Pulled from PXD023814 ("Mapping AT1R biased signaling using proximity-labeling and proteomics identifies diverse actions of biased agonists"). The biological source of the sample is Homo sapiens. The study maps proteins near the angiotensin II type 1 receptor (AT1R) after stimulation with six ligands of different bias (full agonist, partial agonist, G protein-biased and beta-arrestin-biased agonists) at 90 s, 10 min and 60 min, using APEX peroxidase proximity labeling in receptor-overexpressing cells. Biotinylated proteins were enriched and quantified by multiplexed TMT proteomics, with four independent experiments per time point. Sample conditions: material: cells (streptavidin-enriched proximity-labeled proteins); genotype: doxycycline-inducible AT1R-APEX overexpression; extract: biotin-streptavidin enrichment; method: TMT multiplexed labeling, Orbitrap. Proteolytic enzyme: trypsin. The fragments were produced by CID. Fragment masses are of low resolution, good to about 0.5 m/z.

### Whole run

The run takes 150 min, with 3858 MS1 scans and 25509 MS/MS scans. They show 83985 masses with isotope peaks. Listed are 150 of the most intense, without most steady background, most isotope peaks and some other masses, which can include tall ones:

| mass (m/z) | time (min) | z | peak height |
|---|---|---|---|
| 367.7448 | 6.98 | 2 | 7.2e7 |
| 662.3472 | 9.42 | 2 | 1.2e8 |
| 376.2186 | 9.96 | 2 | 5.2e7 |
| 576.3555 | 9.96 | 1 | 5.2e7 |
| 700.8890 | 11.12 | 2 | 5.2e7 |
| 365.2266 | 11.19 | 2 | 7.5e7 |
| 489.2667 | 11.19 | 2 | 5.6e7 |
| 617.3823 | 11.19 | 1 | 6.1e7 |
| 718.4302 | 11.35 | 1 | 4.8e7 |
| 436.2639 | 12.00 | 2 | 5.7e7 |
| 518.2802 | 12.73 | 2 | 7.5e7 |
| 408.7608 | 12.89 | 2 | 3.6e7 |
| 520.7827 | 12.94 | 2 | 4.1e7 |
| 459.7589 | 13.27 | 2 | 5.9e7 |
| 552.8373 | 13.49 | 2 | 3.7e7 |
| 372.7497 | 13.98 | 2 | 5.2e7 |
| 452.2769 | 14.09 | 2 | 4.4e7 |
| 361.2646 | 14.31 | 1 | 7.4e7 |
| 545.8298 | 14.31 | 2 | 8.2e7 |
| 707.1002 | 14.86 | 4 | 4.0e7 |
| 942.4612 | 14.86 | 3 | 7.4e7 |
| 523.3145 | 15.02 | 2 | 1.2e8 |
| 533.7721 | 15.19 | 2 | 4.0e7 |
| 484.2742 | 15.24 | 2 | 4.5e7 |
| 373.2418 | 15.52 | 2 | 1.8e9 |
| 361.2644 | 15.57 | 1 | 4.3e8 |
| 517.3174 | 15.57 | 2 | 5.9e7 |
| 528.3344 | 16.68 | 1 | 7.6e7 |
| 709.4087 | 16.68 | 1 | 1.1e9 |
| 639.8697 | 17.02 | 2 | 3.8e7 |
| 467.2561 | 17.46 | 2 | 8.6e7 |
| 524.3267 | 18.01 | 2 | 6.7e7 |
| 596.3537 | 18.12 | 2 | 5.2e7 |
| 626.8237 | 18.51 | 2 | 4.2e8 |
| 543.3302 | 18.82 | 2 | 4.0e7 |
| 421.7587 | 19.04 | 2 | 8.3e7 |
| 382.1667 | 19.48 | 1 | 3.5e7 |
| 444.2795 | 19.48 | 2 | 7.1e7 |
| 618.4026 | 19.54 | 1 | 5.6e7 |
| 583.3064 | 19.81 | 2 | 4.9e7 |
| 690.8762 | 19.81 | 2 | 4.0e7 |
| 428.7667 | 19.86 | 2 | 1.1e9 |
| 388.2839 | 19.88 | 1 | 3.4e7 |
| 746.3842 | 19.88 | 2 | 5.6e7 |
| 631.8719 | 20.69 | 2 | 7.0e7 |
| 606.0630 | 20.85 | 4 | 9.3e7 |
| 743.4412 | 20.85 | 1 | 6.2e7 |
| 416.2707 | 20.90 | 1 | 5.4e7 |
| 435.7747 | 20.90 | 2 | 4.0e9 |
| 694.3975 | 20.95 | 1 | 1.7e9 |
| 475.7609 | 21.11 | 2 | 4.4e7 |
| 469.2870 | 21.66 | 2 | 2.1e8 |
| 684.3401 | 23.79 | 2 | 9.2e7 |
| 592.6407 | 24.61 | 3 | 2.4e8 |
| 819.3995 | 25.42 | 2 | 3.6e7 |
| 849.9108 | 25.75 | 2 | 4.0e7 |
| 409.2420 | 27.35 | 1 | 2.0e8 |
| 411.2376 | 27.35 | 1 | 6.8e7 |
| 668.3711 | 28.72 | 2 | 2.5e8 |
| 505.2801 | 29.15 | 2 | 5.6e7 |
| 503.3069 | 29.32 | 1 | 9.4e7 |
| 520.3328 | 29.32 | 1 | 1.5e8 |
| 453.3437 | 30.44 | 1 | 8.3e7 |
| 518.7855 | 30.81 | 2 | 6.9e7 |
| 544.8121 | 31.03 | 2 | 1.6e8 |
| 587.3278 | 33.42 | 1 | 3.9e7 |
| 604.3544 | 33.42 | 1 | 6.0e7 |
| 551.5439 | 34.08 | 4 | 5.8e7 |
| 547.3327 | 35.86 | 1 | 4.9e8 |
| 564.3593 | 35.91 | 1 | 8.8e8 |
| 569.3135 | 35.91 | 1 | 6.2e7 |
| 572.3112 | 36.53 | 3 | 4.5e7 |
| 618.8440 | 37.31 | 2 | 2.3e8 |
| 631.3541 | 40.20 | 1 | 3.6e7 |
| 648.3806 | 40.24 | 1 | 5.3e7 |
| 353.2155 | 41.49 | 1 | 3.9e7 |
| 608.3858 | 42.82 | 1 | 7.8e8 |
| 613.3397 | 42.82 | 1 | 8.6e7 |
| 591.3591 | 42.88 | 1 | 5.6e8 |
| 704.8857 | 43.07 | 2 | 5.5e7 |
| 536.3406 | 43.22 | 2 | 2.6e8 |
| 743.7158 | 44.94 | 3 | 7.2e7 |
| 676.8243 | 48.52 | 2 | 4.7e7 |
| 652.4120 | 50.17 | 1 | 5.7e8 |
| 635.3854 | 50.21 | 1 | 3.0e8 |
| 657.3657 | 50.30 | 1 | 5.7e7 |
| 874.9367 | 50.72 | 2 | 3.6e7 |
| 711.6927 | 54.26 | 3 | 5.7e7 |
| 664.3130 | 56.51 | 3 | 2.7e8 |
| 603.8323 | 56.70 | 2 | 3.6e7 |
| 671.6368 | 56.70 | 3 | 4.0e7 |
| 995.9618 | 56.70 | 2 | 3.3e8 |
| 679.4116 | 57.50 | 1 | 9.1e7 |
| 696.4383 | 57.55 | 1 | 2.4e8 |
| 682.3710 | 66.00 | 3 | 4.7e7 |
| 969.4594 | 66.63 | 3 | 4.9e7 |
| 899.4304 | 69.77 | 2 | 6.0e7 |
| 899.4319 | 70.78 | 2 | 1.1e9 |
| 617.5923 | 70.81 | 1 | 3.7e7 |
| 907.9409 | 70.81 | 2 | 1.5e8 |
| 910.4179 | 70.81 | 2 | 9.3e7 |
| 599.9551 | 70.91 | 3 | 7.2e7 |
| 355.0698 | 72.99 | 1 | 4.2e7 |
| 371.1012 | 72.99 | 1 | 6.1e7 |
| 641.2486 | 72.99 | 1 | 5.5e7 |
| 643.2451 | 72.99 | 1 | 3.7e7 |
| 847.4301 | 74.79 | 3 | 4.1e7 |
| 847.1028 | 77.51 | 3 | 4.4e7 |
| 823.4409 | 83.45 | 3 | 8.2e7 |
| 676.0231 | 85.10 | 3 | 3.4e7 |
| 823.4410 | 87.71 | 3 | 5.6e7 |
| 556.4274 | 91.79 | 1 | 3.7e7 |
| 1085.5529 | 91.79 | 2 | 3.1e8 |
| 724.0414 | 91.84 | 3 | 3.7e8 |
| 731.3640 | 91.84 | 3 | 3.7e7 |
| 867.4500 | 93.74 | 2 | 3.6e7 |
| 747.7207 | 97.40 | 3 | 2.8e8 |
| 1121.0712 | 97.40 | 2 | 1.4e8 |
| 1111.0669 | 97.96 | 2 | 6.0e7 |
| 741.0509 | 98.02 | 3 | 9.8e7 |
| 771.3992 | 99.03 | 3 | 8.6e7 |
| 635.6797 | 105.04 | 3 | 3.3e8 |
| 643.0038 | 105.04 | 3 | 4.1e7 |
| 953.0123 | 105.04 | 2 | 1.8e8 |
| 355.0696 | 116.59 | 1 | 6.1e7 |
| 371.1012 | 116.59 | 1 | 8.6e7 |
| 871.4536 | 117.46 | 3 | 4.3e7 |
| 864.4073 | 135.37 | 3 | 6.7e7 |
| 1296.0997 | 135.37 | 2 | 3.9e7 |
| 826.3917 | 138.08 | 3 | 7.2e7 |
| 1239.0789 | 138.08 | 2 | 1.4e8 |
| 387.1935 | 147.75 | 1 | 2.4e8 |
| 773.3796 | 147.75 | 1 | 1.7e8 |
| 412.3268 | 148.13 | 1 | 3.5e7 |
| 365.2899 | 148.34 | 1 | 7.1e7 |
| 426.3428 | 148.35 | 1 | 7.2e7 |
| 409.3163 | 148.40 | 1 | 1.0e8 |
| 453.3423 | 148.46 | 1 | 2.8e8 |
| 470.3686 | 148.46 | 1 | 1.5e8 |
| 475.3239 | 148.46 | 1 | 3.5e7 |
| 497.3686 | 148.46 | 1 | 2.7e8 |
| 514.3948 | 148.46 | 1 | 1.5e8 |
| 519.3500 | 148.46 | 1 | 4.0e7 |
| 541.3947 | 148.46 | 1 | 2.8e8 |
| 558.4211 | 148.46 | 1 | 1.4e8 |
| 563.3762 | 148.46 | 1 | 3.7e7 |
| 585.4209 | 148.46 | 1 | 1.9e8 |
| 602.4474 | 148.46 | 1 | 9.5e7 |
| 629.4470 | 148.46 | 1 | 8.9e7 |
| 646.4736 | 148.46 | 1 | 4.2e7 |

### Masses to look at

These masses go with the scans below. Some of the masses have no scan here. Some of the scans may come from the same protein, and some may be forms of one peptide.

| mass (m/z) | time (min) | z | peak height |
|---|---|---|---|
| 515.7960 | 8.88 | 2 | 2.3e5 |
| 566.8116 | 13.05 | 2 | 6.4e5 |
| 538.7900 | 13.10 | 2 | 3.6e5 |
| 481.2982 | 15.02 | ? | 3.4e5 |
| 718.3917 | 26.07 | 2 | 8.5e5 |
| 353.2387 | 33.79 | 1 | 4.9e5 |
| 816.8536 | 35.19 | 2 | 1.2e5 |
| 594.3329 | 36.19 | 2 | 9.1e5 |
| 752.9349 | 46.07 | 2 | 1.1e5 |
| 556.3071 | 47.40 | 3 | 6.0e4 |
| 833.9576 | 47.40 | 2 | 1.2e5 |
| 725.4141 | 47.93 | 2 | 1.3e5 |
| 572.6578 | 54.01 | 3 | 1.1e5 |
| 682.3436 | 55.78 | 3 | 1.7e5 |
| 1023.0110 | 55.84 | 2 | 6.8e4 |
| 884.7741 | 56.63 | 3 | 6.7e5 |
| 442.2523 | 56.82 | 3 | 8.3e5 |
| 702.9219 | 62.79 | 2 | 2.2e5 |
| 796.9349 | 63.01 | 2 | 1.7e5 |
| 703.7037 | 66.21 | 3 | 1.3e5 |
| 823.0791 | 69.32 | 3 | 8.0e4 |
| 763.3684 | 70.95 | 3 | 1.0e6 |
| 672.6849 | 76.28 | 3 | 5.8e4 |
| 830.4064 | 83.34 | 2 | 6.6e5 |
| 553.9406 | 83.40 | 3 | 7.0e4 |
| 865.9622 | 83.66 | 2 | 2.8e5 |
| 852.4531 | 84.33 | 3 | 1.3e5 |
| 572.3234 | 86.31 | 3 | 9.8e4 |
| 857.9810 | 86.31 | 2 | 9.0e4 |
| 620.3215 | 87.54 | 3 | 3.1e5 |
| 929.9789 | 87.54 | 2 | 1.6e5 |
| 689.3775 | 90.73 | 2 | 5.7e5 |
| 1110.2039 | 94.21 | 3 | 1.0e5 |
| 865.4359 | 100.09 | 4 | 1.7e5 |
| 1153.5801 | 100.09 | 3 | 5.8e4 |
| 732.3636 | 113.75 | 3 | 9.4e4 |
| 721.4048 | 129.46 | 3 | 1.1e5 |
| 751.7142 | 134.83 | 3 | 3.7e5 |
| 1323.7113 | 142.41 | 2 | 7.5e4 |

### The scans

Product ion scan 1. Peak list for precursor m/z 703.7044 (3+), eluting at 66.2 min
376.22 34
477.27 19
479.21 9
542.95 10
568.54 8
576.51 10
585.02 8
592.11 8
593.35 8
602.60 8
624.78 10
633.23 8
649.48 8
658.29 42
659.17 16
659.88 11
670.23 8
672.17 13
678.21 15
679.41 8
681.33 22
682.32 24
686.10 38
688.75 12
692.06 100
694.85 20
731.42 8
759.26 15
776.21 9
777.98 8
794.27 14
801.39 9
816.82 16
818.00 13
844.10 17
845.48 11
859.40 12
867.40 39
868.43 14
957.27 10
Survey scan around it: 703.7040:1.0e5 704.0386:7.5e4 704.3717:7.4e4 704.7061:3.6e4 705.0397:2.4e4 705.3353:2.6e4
Explained peaks: 376.22 = y1 +K(+229.16) | 477.27 = y2 +T | 592.11 = y3 +D | 794.27 = y5 +DS | 576.51 = y8²⁺ +DNE | 633.23 = y9²⁺ +L | 479.21 = b7²⁺ | 658.29 = b10²⁺ +DNE | 759.26 = b12²⁺ +DS | 816.82 = b13²⁺ +D | 867.40 = b14²⁺ +T | 776.21 = y5-H2O | 585.02 = b9-H2O²⁺ | 649.48 = b10-H2O²⁺
Peptide call: (+229.16)-ALESTILDNEDSDTK(+229.16)
Chance of being right: 0.99
Protein: Excitatory amino acid transporter 3 (SLC1A1, P43005)

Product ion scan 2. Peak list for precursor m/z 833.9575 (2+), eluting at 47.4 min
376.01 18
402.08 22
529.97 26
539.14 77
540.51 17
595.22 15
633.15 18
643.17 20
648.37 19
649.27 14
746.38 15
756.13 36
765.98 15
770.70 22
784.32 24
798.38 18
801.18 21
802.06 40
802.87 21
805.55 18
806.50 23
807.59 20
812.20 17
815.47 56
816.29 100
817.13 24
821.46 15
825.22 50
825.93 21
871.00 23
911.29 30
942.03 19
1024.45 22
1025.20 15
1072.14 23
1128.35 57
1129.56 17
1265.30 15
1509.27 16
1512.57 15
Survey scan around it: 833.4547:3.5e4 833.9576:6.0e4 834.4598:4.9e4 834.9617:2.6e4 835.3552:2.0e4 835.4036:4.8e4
Explained peaks: 376.01 = y1 +K(+229.16) | 539.14 = y2 +Y | 911.29 = y5 +QED | 1024.45 = y6 +L | 633.15 = y8²⁺ +QL | 402.08 = b2 +(+229.16)-GD | 529.97 = b3 +Q | 643.17 = b4 +L | 756.13 = b5 +L | 1128.35 = b8 +QED | 825.22 = parent-H2O²⁺
Peptide call: (+229.16)-GDQLLQEDYK(+229.16)
Chance of being right: 0.95
Protein: Flap endonuclease GEN homolog 1 (GEN1, Q17RS7)

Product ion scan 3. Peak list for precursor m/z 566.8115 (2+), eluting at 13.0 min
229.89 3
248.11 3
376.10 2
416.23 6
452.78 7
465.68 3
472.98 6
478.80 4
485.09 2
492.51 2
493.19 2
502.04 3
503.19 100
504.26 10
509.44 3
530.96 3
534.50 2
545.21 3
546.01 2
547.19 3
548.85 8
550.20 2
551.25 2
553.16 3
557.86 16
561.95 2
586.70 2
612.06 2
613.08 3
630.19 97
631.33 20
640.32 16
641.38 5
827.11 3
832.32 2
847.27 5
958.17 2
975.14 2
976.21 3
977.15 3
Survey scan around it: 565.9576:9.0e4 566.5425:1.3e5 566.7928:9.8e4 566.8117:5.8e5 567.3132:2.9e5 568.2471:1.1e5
Explained peaks: 630.19 = y6 | 832.32 = y8 +SD | 503.19 = b3 +(+229.16)-ASD | 557.86 = parent-H2O²⁺ | 504.26 = b3 isotope | 631.33 = y6 isotope
Peptide call: (+229.16)-ASDPASSLR
Chance of being right: 0.85
Protein: RalBP1-associated Eps domain-containing protein 1 (REPS1, Q96D71)

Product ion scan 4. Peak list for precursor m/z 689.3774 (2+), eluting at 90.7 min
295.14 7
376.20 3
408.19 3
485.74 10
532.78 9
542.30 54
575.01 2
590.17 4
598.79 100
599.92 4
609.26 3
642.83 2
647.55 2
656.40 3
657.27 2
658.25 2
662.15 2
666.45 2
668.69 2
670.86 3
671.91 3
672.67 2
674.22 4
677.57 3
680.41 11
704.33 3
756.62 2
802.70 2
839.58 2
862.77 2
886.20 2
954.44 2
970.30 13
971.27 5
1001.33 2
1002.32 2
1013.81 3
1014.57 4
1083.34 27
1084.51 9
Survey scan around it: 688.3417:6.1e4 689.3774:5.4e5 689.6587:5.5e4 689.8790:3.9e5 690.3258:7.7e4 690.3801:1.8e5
Explained peaks: no ion series assigned
Peptide call: unassigned

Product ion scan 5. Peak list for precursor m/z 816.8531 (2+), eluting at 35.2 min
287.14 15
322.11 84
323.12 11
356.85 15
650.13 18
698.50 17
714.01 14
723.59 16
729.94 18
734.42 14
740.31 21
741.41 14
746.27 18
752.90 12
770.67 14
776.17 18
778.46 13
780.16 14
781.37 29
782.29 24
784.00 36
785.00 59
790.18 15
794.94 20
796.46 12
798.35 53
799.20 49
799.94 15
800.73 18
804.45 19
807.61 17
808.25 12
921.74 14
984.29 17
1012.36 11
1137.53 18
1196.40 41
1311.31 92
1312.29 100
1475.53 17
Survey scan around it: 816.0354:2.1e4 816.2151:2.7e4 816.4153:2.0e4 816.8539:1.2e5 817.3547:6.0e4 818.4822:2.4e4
Explained peaks: 322.11 = y2 +FR | 287.14 = b1 +(+229.16)-G | 984.29 = b6 | 1196.40 = b8 +PD | 1311.31 = b9 +D | 807.61 = parent-H2O²⁺
Peptide call: (+229.16)-GFTC(+57.02)EC(+57.02)PDDFR
Chance of being right: 0.90
Protein: Low-density lipoprotein receptor-related protein 2 (LRP2, P98164)

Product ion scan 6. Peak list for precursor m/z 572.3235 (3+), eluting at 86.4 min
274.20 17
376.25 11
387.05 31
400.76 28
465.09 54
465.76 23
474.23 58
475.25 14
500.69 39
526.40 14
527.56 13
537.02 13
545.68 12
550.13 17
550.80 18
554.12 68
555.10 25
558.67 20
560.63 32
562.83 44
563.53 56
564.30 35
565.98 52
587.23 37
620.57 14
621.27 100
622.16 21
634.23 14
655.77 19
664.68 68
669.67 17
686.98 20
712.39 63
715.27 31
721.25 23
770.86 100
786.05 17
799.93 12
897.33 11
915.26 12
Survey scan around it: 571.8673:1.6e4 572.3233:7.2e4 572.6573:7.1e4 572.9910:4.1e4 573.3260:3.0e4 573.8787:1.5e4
Explained peaks: 274.20 = y2 +VR | 387.05 = y3 +L | 474.23 = y4 +S | 587.23 = y5 +L | 715.27 = y6 +Q | 915.26 = y8 +EA | 400.76 = b5²⁺ | 465.09 = b6²⁺ +E | 500.69 = b7²⁺ +A | 621.27 = b9²⁺ +QL | 664.68 = b10²⁺ +S | 721.25 = b11²⁺ +L | 770.86 = b12²⁺ +V | 634.23 = y11-H2O²⁺ | 655.77 = b10-H2O²⁺ | 712.39 = b11-H2O²⁺ | 475.25 = y4 isotope
Peptide call: (+229.16)-EAQELEAQLSLVR
Chance of being right: 0.99
Protein: Pleckstrin homology domain-containing family M member 2 (PLEKHM2, Q8IWE5)

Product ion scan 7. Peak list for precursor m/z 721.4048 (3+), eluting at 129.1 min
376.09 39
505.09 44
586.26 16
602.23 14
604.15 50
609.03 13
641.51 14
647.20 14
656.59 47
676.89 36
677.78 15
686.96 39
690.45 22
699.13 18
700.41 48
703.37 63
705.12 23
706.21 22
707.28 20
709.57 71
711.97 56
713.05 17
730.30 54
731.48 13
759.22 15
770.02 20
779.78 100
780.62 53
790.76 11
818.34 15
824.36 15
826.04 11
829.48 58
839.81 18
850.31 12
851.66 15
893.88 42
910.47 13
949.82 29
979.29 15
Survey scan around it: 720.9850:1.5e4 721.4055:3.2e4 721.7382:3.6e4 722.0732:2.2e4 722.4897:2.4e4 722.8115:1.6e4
Explained peaks: 376.09 = y1 +K(+229.16) | 505.09 = y2 +E | 703.37 = y4 +VV | 850.31 = y5 +F | 979.29 = y6 +E | 656.59 = b10²⁺ | 730.30 = b11²⁺ +F | 779.78 = b12²⁺ +V | 829.48 = b13²⁺ +V | 893.88 = b14²⁺ +E | 586.26 = y3-H2O | 604.15 = y3 or y8²⁺
Peptide call: (+229.16)-DVPLTAEEVEFVVEK(+229.16)
Chance of being right: 0.99
Protein: Fanconi anemia group I protein (FANCI, Q9NVI1)

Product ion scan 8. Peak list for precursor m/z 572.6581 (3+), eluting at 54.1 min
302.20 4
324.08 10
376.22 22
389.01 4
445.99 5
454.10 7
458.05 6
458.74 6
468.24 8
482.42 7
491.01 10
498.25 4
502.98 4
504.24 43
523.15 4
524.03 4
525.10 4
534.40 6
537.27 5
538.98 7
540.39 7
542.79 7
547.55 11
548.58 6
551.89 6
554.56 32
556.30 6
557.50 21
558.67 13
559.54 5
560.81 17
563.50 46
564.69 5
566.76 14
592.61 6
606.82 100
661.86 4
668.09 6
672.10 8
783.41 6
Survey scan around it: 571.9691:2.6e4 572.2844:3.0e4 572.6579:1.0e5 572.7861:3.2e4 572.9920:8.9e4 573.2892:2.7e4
Explained peaks: 376.22 = y1 +K(+229.16) | 504.24 = y2 +Q | 302.20 = y3²⁺ +V | 783.41 = b5 | 557.50 = b8²⁺ +SEN | 606.82 = b9²⁺ +V | 537.27 = b3-H2O | 566.76 = parent-H2O³⁺
Peptide call: (+229.16)-DLPLDSENVQK(+229.16)
Chance of being right: 0.99
Protein: Centrosome-associated protein 350 (CEP350, Q5VT06)

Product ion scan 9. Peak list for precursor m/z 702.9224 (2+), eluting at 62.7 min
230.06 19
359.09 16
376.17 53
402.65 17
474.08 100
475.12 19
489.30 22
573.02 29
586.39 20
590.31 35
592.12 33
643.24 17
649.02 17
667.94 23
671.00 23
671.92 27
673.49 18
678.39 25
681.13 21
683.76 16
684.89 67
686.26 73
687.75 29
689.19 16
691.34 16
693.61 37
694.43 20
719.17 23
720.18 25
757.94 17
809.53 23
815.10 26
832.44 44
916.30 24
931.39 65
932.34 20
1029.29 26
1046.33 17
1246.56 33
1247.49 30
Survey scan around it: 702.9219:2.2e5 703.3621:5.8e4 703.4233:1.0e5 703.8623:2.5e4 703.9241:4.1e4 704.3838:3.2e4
Explained peaks: 376.17 = y1 +K(+229.16) | 489.30 = y2 +I | 590.31 = y3 +T | 719.17 = y4 +E | 832.44 = y5 +I | 931.39 = y6 +V | 1046.33 = y7 +D | 359.09 = b1 +(+229.16)-E | 474.08 = b2 +D | 573.02 = b3 +V | 686.26 = b4 +I | 815.10 = b5 +E | 916.30 = b6 +T | 1029.29 = b7 +I | 693.61 = parent-H2O²⁺ | 475.12 = b2 isotope | 932.34 = y6 isotope
Peptide call: (+229.16)-EDVIETIK(+229.16)
Chance of being right: 0.99
Protein: Low-density lipoprotein receptor-related protein 2 (LRP2, P98164)

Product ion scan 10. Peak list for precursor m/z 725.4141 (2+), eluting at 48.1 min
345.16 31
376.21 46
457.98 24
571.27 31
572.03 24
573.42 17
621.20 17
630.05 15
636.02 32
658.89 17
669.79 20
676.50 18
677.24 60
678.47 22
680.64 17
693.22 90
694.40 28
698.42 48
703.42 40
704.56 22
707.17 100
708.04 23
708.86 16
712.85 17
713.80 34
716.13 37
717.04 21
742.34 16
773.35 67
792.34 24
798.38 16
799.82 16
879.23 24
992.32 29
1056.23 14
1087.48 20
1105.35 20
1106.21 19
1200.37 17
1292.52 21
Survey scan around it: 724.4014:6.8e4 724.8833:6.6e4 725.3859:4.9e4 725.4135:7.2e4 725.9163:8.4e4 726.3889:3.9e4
Explained peaks: 376.21 = y1 +K(+229.16) | 677.24 = y4 +ATE | 792.34 = y5 +D | 879.23 = y6 +S | 992.32 = y7 +I | 1105.35 = y8 +L | 345.16 = b1 +(+229.16)-D | 457.98 = b2 +L | 571.27 = b3 +I | 773.35 = b5 +SD | 1087.48 = y8-H2O | 716.13 = parent-H2O²⁺
Peptide call: (+229.16)-DLISDATEK(+229.16)
Chance of being right: 0.99
Protein: Centrosome-associated protein 350 (CEP350, Q5VT06)

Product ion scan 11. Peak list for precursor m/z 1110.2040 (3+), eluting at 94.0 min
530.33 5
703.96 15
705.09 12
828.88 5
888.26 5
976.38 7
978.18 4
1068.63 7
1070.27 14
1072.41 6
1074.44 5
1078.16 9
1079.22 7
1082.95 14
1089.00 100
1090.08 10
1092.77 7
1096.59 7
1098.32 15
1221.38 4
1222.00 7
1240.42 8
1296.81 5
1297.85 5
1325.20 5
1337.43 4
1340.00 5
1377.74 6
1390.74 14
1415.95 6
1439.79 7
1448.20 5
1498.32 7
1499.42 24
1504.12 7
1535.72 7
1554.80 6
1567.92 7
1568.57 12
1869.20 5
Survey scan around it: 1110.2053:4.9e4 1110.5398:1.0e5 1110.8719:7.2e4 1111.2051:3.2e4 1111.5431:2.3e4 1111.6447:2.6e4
Explained peaks: 530.33 = y4 | 976.38 = y18²⁺ | 1098.32 = y20²⁺ +ED | 1296.81 = y25²⁺ | 1096.59 = b19²⁺ | 1089.00 = y20-H2O²⁺ | 1448.20 = b26-H2O²⁺ | 1568.57 = b28-H2O²⁺
Peptide call: (+229.16)-EAM(+15.99)C(+57.02)PGVSGEDSSLLLATQVEGQATNLQR with a sodium ion in place of a proton (+21.982 Da) (unlocalised)
Chance of being right: 0.40
Protein: Junction plakoglobin (JUP, P14923), if the peptide is right

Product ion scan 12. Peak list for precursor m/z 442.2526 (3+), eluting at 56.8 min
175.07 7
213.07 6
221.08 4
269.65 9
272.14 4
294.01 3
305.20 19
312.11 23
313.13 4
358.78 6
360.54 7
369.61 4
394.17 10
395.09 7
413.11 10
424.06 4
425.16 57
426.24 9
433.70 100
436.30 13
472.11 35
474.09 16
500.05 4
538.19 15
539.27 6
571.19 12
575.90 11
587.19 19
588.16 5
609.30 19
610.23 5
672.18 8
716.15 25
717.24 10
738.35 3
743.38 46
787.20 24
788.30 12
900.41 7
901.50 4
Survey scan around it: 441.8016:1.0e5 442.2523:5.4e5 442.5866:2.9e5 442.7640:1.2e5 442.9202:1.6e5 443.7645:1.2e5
Explained peaks: 175.07 = y1 +R | 312.11 = y2 +H | 425.16 = y3 +I | 213.07 = y3²⁺ | 538.19 = y4 +L | 269.65 = y4²⁺ | 609.30 = y5 +A | 305.20 = y5²⁺ | 738.35 = y6 +E | 369.61 = y6²⁺ | 474.09 = b2 +(+229.16)-DE | 587.19 = b3 +I | 716.15 = b4 +E | 358.78 = b4²⁺ | 787.20 = b5 +A | 394.17 = b5²⁺ | 900.41 = b6 +L | 575.90 = b8²⁺ +IH | 436.30 = parent-H2O³⁺ | 539.27 = y4 isotope | 588.16 = b3 isotope | 610.23 = y5 isotope | 717.24 = b4 isotope | 788.30 = b5 isotope | 901.50 = b6 isotope
Peptide call: (+229.16)-DEIEALIHR
Chance of being right: 0.99
Protein: Unconventional myosin-X (MYO10, Q9HD67)

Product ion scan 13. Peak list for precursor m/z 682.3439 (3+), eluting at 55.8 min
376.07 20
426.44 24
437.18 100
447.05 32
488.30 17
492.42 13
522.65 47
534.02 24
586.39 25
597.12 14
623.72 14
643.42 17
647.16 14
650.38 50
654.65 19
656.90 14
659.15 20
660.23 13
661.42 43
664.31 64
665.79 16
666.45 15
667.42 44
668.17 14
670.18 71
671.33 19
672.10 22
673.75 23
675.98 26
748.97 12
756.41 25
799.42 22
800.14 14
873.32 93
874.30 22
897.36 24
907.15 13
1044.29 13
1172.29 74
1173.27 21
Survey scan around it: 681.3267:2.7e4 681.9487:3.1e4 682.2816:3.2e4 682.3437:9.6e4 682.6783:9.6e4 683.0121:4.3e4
Explained peaks: 447.05 = y5 | 534.02 = y6 +S | 647.16 = y7 +L | 873.32 = y9 +PE | 437.18 = y9²⁺ | 897.36 = b7 | 1044.29 = b8 +F | 522.65 = b8²⁺ | 1172.29 = b9 +Q | 756.41 = b12²⁺ +PEL | 800.14 = b13²⁺ +S | 874.30 = y9 isotope | 1173.27 = b9 isotope
Peptide call: (+229.16)-PVGSDPDFQPELSGAGSR
Chance of being right: 0.90
Protein: Thioredoxin-like protein 1 (TXNL1, O43396)

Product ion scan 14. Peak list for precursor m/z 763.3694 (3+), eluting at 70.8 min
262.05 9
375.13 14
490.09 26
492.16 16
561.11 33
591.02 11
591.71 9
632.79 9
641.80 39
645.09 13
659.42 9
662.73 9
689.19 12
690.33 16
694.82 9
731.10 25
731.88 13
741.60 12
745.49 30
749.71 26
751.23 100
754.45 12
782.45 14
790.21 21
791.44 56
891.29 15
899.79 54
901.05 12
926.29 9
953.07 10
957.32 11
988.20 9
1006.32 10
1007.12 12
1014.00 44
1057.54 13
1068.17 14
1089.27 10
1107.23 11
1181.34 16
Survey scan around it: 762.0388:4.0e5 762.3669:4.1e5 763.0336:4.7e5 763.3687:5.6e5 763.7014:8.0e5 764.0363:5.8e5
Explained peaks: 262.05 = y2 +SR | 375.13 = y3 +L | 490.09 = y4 +D | 561.11 = y5 +A | 689.19 = y6 +Q | 891.29 = y8 +TT | 1006.32 = y9 +D | 1107.23 = y10 +T | 492.16 = b2 +(+229.16)-DF | 1068.17 = b8 | 1181.34 = b9 +L | 591.02 = b9²⁺ | 641.80 = b10²⁺ +T | 899.79 = b15²⁺ | 957.32 = b16²⁺ +D | 1014.00 = b17²⁺ +L | 1057.54 = b18²⁺ +S | 632.79 = b10-H2O²⁺ | 690.33 = b11-H2O²⁺ | 791.44 = b13-H2O²⁺ | 749.71 = y13²⁺ or b12²⁺ | 790.21 = y7 or b6
Peptide call: (+229.16)-DFPGSGYDLTDTTQADLSR
Chance of being right: 0.99
Protein: Leucine-rich repeat and calponin homology domain-containing protein 2 (LRCH2, Q5VUJ6)

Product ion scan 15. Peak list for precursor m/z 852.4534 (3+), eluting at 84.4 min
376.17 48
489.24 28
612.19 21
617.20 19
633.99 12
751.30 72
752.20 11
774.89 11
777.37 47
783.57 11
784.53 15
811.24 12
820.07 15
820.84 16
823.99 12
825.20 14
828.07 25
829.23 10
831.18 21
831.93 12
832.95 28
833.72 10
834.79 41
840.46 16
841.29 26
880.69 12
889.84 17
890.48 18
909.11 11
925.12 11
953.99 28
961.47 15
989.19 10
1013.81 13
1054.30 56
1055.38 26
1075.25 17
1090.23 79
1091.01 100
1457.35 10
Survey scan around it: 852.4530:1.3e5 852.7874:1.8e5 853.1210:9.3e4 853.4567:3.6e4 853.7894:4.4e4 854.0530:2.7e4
Explained peaks: 376.17 = y1 +K(+229.16) | 489.24 = y2 +L | 617.20 = y3 +Q | 777.37 = y4 +C(+57.02) | 890.48 = y5 +L | 751.30 = y11²⁺ | 612.19 = b4 | 1054.30 = b8 | 783.57 = b13²⁺ | 889.84 = b15²⁺ +VL | 1091.01 = b18²⁺ +C(+57.02)QL | 774.89 = b13-H2O²⁺ | 1055.38 = b8 isotope
Peptide call: (+229.16)-EGPVSEPEPGTQEVLC(+57.02)QLK(+229.16)
Chance of being right: 0.99
Protein: Pleckstrin homology domain-containing family M member 2 (PLEKHM2, Q8IWE5)

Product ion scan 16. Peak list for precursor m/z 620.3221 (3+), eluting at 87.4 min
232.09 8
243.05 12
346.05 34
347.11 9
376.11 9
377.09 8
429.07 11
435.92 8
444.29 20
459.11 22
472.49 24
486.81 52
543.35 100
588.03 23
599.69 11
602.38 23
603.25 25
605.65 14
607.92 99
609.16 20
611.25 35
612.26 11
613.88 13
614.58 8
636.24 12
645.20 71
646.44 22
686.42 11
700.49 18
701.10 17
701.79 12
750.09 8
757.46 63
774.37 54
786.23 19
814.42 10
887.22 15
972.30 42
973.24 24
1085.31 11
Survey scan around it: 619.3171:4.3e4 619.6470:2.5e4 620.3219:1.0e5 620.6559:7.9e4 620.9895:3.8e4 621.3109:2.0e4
Explained peaks: 232.09 = y2 +GR | 346.05 = y3 +N | 459.11 = y4 +L | 588.03 = y5 +E | 645.20 = y6 +G | 774.37 = y7 +E | 887.22 = y8 +L | 444.29 = y8²⁺ | 786.23 = b5 | 972.30 = b6 +W | 486.81 = b6²⁺ | 1085.31 = b7 +L | 543.35 = b7²⁺ | 607.92 = b8²⁺ +E | 636.24 = b9²⁺ +G | 701.10 = b10²⁺ +E | 757.46 = b11²⁺ +L | 814.42 = b12²⁺ +N | 973.24 = b6 isotope
Peptide call: (+229.16)-LQEEGWLEGELNGR
Chance of being right: 0.99
Protein: CD2-associated protein (CD2AP, Q9Y5K6)

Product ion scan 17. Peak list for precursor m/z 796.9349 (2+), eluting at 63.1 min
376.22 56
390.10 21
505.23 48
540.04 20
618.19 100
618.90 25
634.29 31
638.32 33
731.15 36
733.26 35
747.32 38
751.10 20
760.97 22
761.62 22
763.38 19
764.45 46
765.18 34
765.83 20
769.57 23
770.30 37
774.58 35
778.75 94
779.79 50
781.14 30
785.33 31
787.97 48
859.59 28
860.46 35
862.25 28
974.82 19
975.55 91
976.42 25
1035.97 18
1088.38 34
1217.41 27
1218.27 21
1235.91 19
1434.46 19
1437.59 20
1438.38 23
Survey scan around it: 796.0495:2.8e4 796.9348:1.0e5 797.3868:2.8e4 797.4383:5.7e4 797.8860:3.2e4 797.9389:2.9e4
Explained peaks: 376.22 = y1 +K(+229.16) | 505.23 = y2 +E | 634.29 = y3 +E | 733.26 = y4 +V | 862.25 = y5 +E | 975.55 = y6 +L | 390.10 = b1 +(+229.16)-C(+57.02) | 618.19 = b3 +ID | 731.15 = b4 +L | 860.46 = b5 +E | 1088.38 = b7 +VE | 1217.41 = b8 +E | 787.97 = parent-H2O²⁺ | 976.42 = y6 isotope | 1218.27 = b8 isotope
Peptide call: (+229.16)-C(+57.02)IDLEVEEK(+229.16)
Chance of being right: 0.99
Protein: Hsp90 co-chaperone Cdc37 (CDC37, Q16543)

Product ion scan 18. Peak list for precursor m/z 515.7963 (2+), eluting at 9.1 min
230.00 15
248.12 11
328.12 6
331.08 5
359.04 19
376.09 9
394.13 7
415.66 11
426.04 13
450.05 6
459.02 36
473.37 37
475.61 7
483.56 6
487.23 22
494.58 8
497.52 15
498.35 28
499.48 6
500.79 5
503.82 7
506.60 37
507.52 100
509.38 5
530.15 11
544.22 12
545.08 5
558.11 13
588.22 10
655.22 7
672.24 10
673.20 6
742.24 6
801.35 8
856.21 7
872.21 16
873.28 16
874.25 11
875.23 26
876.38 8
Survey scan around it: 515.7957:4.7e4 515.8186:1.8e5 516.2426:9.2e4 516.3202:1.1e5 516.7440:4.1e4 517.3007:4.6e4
Explained peaks: 359.04 = y3 +ALR | 487.23 = y4 +Q | 544.22 = b3 +(+229.16)-GQE | 672.24 = b4 +Q | 856.21 = b6 +AL | 655.22 = b4-NH3 | 506.60 = parent-H2O²⁺ | 545.08 = b3 isotope
Peptide call: (+229.16)-GQEQALR
Chance of being right: 0.40
Could also be: (+229.16)-EQGQALR (0.15)
The fragments do not clearly separate these candidates.

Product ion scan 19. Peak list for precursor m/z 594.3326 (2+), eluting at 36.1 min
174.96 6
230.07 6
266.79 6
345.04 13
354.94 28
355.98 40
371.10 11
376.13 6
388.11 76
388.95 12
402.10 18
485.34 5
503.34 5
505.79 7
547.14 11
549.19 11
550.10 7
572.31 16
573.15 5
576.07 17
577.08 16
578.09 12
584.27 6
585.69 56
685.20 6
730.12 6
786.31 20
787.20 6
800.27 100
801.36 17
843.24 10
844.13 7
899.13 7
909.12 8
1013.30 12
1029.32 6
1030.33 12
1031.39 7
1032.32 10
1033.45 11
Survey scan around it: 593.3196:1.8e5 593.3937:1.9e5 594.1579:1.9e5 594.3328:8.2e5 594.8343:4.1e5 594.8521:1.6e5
Explained peaks: 174.96 = y1 +R | 388.11 = y3 +VN | 730.12 = y6 +NLD | 843.24 = y7 +I | 345.04 = b1 +(+229.16)-D | 572.31 = b3 +IN | 685.20 = b4 +L | 800.27 = b5 +D | 1013.30 = b7 +VN | 371.10 = y3-NH3 | 388.95 = y3 isotope | 573.15 = b3 isotope | 801.36 = b5 isotope | 844.13 = y7 isotope
Peptide call: (+229.16)-DINLDVNR
Chance of being right: 0.90
Protein: Valine--tRNA ligase (VARS1, P26640)

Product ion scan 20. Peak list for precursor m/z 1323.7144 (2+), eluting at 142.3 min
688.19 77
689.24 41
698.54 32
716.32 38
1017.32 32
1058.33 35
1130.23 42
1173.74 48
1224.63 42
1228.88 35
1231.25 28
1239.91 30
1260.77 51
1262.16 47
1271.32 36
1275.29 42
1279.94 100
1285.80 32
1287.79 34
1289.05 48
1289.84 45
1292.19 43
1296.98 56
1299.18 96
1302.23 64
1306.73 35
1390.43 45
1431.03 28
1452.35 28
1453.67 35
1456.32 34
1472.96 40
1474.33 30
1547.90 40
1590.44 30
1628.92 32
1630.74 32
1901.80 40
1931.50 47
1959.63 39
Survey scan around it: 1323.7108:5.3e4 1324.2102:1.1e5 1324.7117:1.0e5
Explained peaks: 716.32 = y4 | 688.19 = b4 | 1017.32 = b7 +VTE | 1130.23 = b8 +L | 1231.25 = b9 +T | 1474.33 = b11 +NE | 689.24 = b4 isotope
Peptide call: (+229.16)-DDLDVTELTNEDLLDQLVK(+229.16)
Chance of being right: 0.90
Protein: Lamina-associated polypeptide 2, isoform alpha (TMPO, P42166)

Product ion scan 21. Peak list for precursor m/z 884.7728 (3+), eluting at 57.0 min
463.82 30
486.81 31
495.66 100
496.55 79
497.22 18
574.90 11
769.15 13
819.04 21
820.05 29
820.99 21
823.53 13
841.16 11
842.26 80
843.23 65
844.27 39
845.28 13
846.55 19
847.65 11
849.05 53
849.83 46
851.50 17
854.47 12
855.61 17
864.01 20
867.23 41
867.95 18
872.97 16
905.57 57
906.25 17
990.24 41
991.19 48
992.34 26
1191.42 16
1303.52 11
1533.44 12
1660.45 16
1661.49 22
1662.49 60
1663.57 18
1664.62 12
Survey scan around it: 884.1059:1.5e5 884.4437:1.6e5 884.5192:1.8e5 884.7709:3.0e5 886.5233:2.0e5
Explained peaks: no ion series assigned
Peptide call: unassigned

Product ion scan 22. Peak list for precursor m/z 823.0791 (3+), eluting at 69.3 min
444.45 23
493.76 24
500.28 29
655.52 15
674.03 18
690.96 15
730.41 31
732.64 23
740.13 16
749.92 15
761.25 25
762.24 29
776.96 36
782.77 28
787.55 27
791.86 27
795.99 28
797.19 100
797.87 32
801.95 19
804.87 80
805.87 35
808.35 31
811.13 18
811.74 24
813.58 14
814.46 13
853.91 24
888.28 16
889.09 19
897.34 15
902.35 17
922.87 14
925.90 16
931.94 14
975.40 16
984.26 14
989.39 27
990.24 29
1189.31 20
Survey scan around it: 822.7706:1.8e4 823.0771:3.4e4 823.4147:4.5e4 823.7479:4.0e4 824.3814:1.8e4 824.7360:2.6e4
Explained peaks: 500.28 = y4 | 674.03 = y6 +SS | 761.25 = y7 +S | 989.39 = y9 +DI | 444.45 = b5²⁺ | 493.76 = b6²⁺ +V | 740.13 = b10²⁺ | 797.19 = b11²⁺ +D | 853.91 = b12²⁺ +I | 897.34 = b13²⁺ +S | 984.26 = b15²⁺ +SS | 931.94 = b14-H2O²⁺ | 975.40 = b15-H2O²⁺
Peptide call: (+229.16)-EVYEHVYETVDISSSPEVR
Chance of being right: 0.80
Protein: Protein lin-7 homolog C (LIN7C, Q9NUP9), if the peptide is right

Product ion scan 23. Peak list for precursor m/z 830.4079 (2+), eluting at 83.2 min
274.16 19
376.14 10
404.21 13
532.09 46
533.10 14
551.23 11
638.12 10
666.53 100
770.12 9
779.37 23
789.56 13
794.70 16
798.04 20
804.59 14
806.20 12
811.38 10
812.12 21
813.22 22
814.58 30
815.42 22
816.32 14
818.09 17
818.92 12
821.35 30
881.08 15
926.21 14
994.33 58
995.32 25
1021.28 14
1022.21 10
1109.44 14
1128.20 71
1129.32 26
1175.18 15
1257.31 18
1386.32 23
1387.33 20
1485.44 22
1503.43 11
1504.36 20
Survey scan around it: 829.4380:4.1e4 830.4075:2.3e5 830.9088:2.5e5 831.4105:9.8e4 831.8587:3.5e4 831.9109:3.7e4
Explained peaks: 274.16 = y2 +VR | 532.09 = y4 +EE | 881.08 = y7 +FSD | 994.33 = y8 +I | 1109.44 = y9 +D | 404.21 = b2 +(+229.16)-SS | 551.23 = b3 +F | 779.37 = b5 +DI | 926.21 = b6 +F | 1128.20 = b8 +SD | 1257.31 = b9 +E | 1386.32 = b10 +E | 1485.44 = b11 +V | 376.14 = a2 | 638.12 = a4 | 821.35 = parent-H2O²⁺ | 1129.32 = b8 isotope | 1387.33 = b10 isotope
Peptide call: (+229.16)-SSFDIFSDEEVR
Chance of being right: 0.99
Protein: Glutaredoxin-3 (GLRX3, O76003)

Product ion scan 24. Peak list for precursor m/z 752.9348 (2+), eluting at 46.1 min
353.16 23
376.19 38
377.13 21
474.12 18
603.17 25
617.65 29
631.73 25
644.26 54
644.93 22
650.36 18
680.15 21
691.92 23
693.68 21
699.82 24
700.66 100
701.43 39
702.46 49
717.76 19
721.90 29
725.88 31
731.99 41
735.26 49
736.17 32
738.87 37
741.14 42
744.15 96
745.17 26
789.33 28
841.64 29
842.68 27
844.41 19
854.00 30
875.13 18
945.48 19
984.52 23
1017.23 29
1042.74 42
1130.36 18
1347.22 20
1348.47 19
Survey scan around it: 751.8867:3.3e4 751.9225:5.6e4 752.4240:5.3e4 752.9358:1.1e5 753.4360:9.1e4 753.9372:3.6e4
Explained peaks: 376.19 = y1 +K(+229.16) | 702.46 = y5 | 789.33 = y6 +S | 474.12 = b2 +(+229.16)-DE | 603.17 = b3 +E | 945.48 = b7 | 744.15 = parent-H2O²⁺
Peptide call: (+229.16)-DEEISAAAIK(+229.16)
Chance of being right: 0.99
Protein: Rho-associated protein kinase 2 (ROCK2, O75116)

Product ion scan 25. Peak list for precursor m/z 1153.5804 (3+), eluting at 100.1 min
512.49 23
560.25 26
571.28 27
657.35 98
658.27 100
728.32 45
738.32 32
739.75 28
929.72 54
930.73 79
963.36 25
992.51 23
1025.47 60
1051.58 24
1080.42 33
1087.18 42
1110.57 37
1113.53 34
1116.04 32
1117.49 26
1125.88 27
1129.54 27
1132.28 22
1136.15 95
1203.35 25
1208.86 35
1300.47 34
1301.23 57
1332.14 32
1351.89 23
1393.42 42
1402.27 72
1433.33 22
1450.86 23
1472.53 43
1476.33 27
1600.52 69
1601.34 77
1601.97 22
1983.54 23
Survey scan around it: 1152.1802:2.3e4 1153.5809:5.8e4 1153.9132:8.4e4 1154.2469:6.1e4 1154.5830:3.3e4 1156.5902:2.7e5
Explained peaks: 560.25 = y3 +PSK(+229.16) | 657.35 = y4 +P | 728.32 = y5 +A | 1025.47 = y8 +PAE | 929.72 = y17²⁺ | 1051.58 = y19²⁺ +DQ | 1080.42 = y20²⁺ +G | 1129.54 = y21²⁺ +V | 571.28 = b3 +(+229.16)-LID | 1300.47 = b10 | 1472.53 = b12 +GD | 1600.52 = b13 +Q | 1301.23 = b24²⁺ | 1601.34 = b13 isotope
Peptide call: (+229.16)-LIDLEDSADVGDQPGEVGYSGSPAEAPPSK(+229.16)
Chance of being right: 0.90
Protein: RalBP1-associated Eps domain-containing protein 1 (REPS1, Q96D71)

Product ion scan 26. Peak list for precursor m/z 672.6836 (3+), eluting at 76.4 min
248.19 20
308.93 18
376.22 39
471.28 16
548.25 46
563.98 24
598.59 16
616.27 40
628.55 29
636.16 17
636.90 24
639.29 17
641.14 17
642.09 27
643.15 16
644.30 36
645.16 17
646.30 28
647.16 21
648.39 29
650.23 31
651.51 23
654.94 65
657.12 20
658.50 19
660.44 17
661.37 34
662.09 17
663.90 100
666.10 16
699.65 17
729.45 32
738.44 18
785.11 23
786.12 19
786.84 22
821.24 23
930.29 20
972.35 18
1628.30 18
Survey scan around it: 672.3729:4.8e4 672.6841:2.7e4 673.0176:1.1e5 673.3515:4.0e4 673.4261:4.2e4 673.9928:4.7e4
Explained peaks: 616.27 = y5 | 308.93 = y5²⁺ | 644.30 = y11²⁺ | 471.28 = b2 +(+229.16)-LQ | 729.45 = b4 +EE | 972.35 = b6 +GW | 636.16 = b9²⁺ or y11-NH3²⁺
Peptide call: (+229.16)-LQEEGWLEGELN(+0.98)GRR
Chance of being right: 0.45
Protein: CD2-associated protein (CD2AP, Q9Y5K6), if the peptide is right

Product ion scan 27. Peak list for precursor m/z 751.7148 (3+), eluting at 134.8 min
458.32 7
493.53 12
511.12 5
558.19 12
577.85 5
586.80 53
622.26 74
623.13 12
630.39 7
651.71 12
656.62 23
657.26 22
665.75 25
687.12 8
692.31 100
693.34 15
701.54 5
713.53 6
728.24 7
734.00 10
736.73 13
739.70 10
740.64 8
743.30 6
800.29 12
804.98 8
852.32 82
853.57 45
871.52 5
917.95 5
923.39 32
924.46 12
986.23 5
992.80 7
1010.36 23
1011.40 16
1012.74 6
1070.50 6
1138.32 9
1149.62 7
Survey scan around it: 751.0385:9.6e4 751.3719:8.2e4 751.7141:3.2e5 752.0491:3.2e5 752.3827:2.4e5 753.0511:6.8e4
Explained peaks: 511.12 = y4 | 852.32 = y7 +PLM | 923.39 = y8 +A | 1010.36 = y9 +S | 1138.32 = y11 +GA | 687.12 = b5 | 800.29 = b6 +I | 986.23 = b8 +DA | 558.19 = b9²⁺ +E | 586.80 = b10²⁺ +G | 622.26 = b11²⁺ +A | 665.75 = b12²⁺ +S | 992.80 = b18²⁺ | 577.85 = b10-H2O²⁺ | 656.62 = b12-H2O²⁺ | 692.31 = b13-H2O²⁺ | 924.46 = y8 isotope | 1011.40 = y9 isotope
Peptide call: (+229.16)-EAADAIDAEGASAPLMELLH
Chance of being right: 0.90
Protein: Junction plakoglobin (JUP, P14923)

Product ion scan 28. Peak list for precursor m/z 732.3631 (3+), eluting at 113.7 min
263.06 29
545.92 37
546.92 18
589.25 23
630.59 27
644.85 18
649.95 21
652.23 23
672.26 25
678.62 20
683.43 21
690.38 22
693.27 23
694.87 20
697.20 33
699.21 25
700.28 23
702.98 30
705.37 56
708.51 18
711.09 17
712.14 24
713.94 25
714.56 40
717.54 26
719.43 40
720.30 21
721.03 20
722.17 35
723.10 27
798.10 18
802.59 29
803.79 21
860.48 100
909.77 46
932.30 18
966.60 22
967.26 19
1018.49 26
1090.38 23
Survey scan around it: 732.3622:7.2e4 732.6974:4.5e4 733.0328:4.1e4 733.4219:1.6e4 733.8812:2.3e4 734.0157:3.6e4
Explained peaks: 263.06 = y2 +PF | 589.25 = y5 +IVN | 702.98 = y6 +N | 802.59 = y7 +V | 1018.49 = y9 +SE | 1090.38 = b7 | 545.92 = b7²⁺ | 697.20 = b10²⁺ +SSE | 860.48 = b13²⁺ +VNI | 909.77 = b14²⁺ +V | 967.26 = b15²⁺ +N
Peptide call: (+229.16)-ELEQM(+15.99)DVSSEVNIVNPF
Chance of being right: 0.90
Protein: Excitatory amino acid transporter 3 (SLC1A1, P43005)

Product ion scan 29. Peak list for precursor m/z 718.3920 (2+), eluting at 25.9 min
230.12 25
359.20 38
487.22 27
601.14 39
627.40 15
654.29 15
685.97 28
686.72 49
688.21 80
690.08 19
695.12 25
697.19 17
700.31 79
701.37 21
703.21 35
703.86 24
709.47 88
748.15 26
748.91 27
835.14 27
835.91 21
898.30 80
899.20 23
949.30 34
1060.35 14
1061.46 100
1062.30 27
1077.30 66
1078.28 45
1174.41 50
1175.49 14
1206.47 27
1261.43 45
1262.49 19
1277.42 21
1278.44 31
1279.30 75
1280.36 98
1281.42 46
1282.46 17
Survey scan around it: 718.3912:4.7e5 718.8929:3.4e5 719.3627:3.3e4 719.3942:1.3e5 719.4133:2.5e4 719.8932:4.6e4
Explained peaks: 748.15 = y6 | 835.14 = y7 +S | 949.30 = y8 +N | 1077.30 = y9 +Q | 359.20 = b1 +(+229.16)-E | 487.22 = b2 +Q | 601.14 = b3 +N | 688.21 = b4 +S | 898.30 = b6 +PI | 1061.46 = b7 +Y | 1174.41 = b8 +I | 1261.43 = b9 +S | 1060.35 = y9-NH3 | 709.47 = parent-H2O²⁺ | 899.20 = b6 isotope | 1062.30 = b7 isotope | 1078.28 = y9 isotope | 1175.49 = b8 isotope | 1262.49 = b9 isotope
Peptide call: (+229.16)-EQNSPIYISR
Chance of being right: 0.99
Protein: Protein lin-7 homolog C (LIN7C, Q9NUP9) (or a close relative)

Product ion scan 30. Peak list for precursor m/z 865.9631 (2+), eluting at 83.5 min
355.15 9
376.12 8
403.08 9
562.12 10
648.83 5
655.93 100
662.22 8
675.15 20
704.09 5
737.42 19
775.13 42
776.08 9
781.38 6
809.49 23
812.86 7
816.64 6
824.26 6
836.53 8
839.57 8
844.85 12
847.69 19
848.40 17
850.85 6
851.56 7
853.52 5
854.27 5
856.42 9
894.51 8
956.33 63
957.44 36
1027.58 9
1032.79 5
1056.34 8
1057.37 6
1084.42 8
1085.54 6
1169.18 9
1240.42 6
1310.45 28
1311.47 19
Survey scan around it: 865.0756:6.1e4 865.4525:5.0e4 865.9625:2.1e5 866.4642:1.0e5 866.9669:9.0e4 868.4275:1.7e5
Explained peaks: 376.12 = y1 +K(+229.16) | 562.12 = y3 +AD | 675.15 = y4 +L | 956.33 = y7 +PAI | 1027.58 = y8 +A | 1084.42 = y9 +G | 1310.45 = y11 +PE | 655.93 = y11²⁺ | 737.42 = y12²⁺ +Y | 809.49 = y14²⁺ +GS | 704.09 = b7 | 775.13 = b8 +A | 1056.34 = b11 +PAI | 1169.18 = b12 +L | 1240.42 = b13 +A | 403.08 = b4-H2O | 854.27 = b9-H2O | 776.08 = b8 isotope | 957.44 = y7 isotope | 1057.37 = b11 isotope | 1085.54 = y9 isotope | 1311.47 = y11 isotope
Peptide call: (+42.01)-AGSYPEGAPAILADK(+229.16)
Chance of being right: 0.99
Protein: tRNA N(3)-cytidine methyltransferase METTL2B (METTL2B, Q6P1Q9)

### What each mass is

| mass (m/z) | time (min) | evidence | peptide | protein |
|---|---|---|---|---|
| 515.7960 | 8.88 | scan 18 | (+229.16)-GQEQALR (only a guess) | - |
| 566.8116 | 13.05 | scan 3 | (+229.16)-ASDPASSLR | REPS1 |
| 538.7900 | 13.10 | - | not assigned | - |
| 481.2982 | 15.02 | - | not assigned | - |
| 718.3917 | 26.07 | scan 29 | (+229.16)-EQNSPIYISR | LIN7C (or a close relative) |
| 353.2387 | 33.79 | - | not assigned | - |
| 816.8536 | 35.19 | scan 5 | (+229.16)-GFTC(+57.02)EC(+57.02)PDDFR | LRP2 |
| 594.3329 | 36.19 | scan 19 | (+229.16)-DINLDVNR | VARS1 |
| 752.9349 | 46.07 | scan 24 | (+229.16)-DEEISAAAIK(+229.16) | ROCK2 |
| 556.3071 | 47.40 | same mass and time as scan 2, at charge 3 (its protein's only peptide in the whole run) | (+229.16)-GDQLLQEDYK(+229.16) | GEN1 (rests on one peptide) |
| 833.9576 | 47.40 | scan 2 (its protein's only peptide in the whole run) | (+229.16)-GDQLLQEDYK(+229.16) | GEN1 (rests on one peptide) |
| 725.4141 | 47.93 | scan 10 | (+229.16)-DLISDATEK(+229.16) | CEP350 |
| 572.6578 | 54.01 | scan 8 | (+229.16)-DLPLDSENVQK(+229.16) | CEP350 |
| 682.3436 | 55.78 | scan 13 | (+229.16)-PVGSDPDFQPELSGAGSR | TXNL1 |
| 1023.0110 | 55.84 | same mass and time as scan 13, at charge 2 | (+229.16)-PVGSDPDFQPELSGAGSR | TXNL1 |
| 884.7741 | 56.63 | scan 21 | not assigned | - |
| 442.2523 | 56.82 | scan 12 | (+229.16)-DEIEALIHR | MYO10 |
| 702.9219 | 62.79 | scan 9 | (+229.16)-EDVIETIK(+229.16) | LRP2 |
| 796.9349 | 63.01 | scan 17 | (+229.16)-C(+57.02)IDLEVEEK(+229.16) | CDC37 |
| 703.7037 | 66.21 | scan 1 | (+229.16)-ALESTILDNEDSDTK(+229.16) | SLC1A1 |
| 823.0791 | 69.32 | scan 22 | (+229.16)-EVYEHVYETVDISSSPEVR (uncertain) | LIN7C, if the peptide is right |
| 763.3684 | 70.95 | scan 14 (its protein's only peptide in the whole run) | (+229.16)-DFPGSGYDLTDTTQADLSR | LRCH2 (rests on one peptide) |
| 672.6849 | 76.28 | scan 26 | (+229.16)-LQEEGWLEGELN(+0.98)GRR (only a guess) | CD2AP, if the peptide is right |
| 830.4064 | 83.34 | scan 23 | (+229.16)-SSFDIFSDEEVR | GLRX3 |
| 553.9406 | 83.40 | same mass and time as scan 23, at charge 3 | (+229.16)-SSFDIFSDEEVR | GLRX3 |
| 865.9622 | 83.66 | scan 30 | (+42.01)-AGSYPEGAPAILADK(+229.16) | METTL2B |
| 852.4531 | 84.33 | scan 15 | (+229.16)-EGPVSEPEPGTQEVLC(+57.02)QLK(+229.16) | PLEKHM2 |
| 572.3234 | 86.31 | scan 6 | (+229.16)-EAQELEAQLSLVR | PLEKHM2 |
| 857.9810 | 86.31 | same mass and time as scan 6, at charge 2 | (+229.16)-EAQELEAQLSLVR | PLEKHM2 |
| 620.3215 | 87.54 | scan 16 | (+229.16)-LQEEGWLEGELNGR | CD2AP |
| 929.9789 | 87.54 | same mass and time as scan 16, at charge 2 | (+229.16)-LQEEGWLEGELNGR | CD2AP |
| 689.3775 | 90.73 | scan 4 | not assigned | - |
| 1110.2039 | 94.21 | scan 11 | (+229.16)-EAM(+15.99)C(+57.02)PGVSGEDSSLLLATQVEGQATNLQR + a sodium ion in place of a proton (+21.982 Da) (site open) (only a guess) | JUP, if the peptide is right |
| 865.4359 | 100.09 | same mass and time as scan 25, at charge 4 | (+229.16)-LIDLEDSADVGDQPGEVGYSGSPAEAPPSK(+229.16) | REPS1 |
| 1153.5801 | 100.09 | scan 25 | (+229.16)-LIDLEDSADVGDQPGEVGYSGSPAEAPPSK(+229.16) | REPS1 |
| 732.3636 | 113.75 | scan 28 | (+229.16)-ELEQM(+15.99)DVSSEVNIVNPF | SLC1A1 |
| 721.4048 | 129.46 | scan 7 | (+229.16)-DVPLTAEEVEFVVEK(+229.16) | FANCI |
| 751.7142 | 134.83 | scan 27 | (+229.16)-EAADAIDAEGASAPLMELLH | JUP |
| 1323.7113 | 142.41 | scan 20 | (+229.16)-DDLDVTELTNEDLLDQLVK(+229.16) | TMPO |

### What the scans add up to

- Scans 1 and 28: 2 peptides of Excitatory amino acid transporter 3 (SLC1A1, P43005). These scans cover residues 469-500 of its 524 residues.
- Scans 3 and 25: 2 peptides of RalBP1-associated Eps domain-containing protein 1 (REPS1, Q96D71). These scans cover residues 371-400 and 661-669 of its 796 residues.
- Scans 5 and 9: 2 peptides of Low-density lipoprotein receptor-related protein 2 (LRP2, P98164). These scans cover residues 3488-3498 and 4251-4258 of its 4655 residues.
- Scans 6 and 15: 2 peptides of Pleckstrin homology domain-containing family M member 2 (PLEKHM2, Q8IWE5). These scans cover residues 523-554 of its 1019 residues.
- Scans 8 and 10: 2 peptides of Centrosome-associated protein 350 (CEP350, Q5VT06). These scans cover residues 2302-2312 and 2668-2676 of its 3117 residues.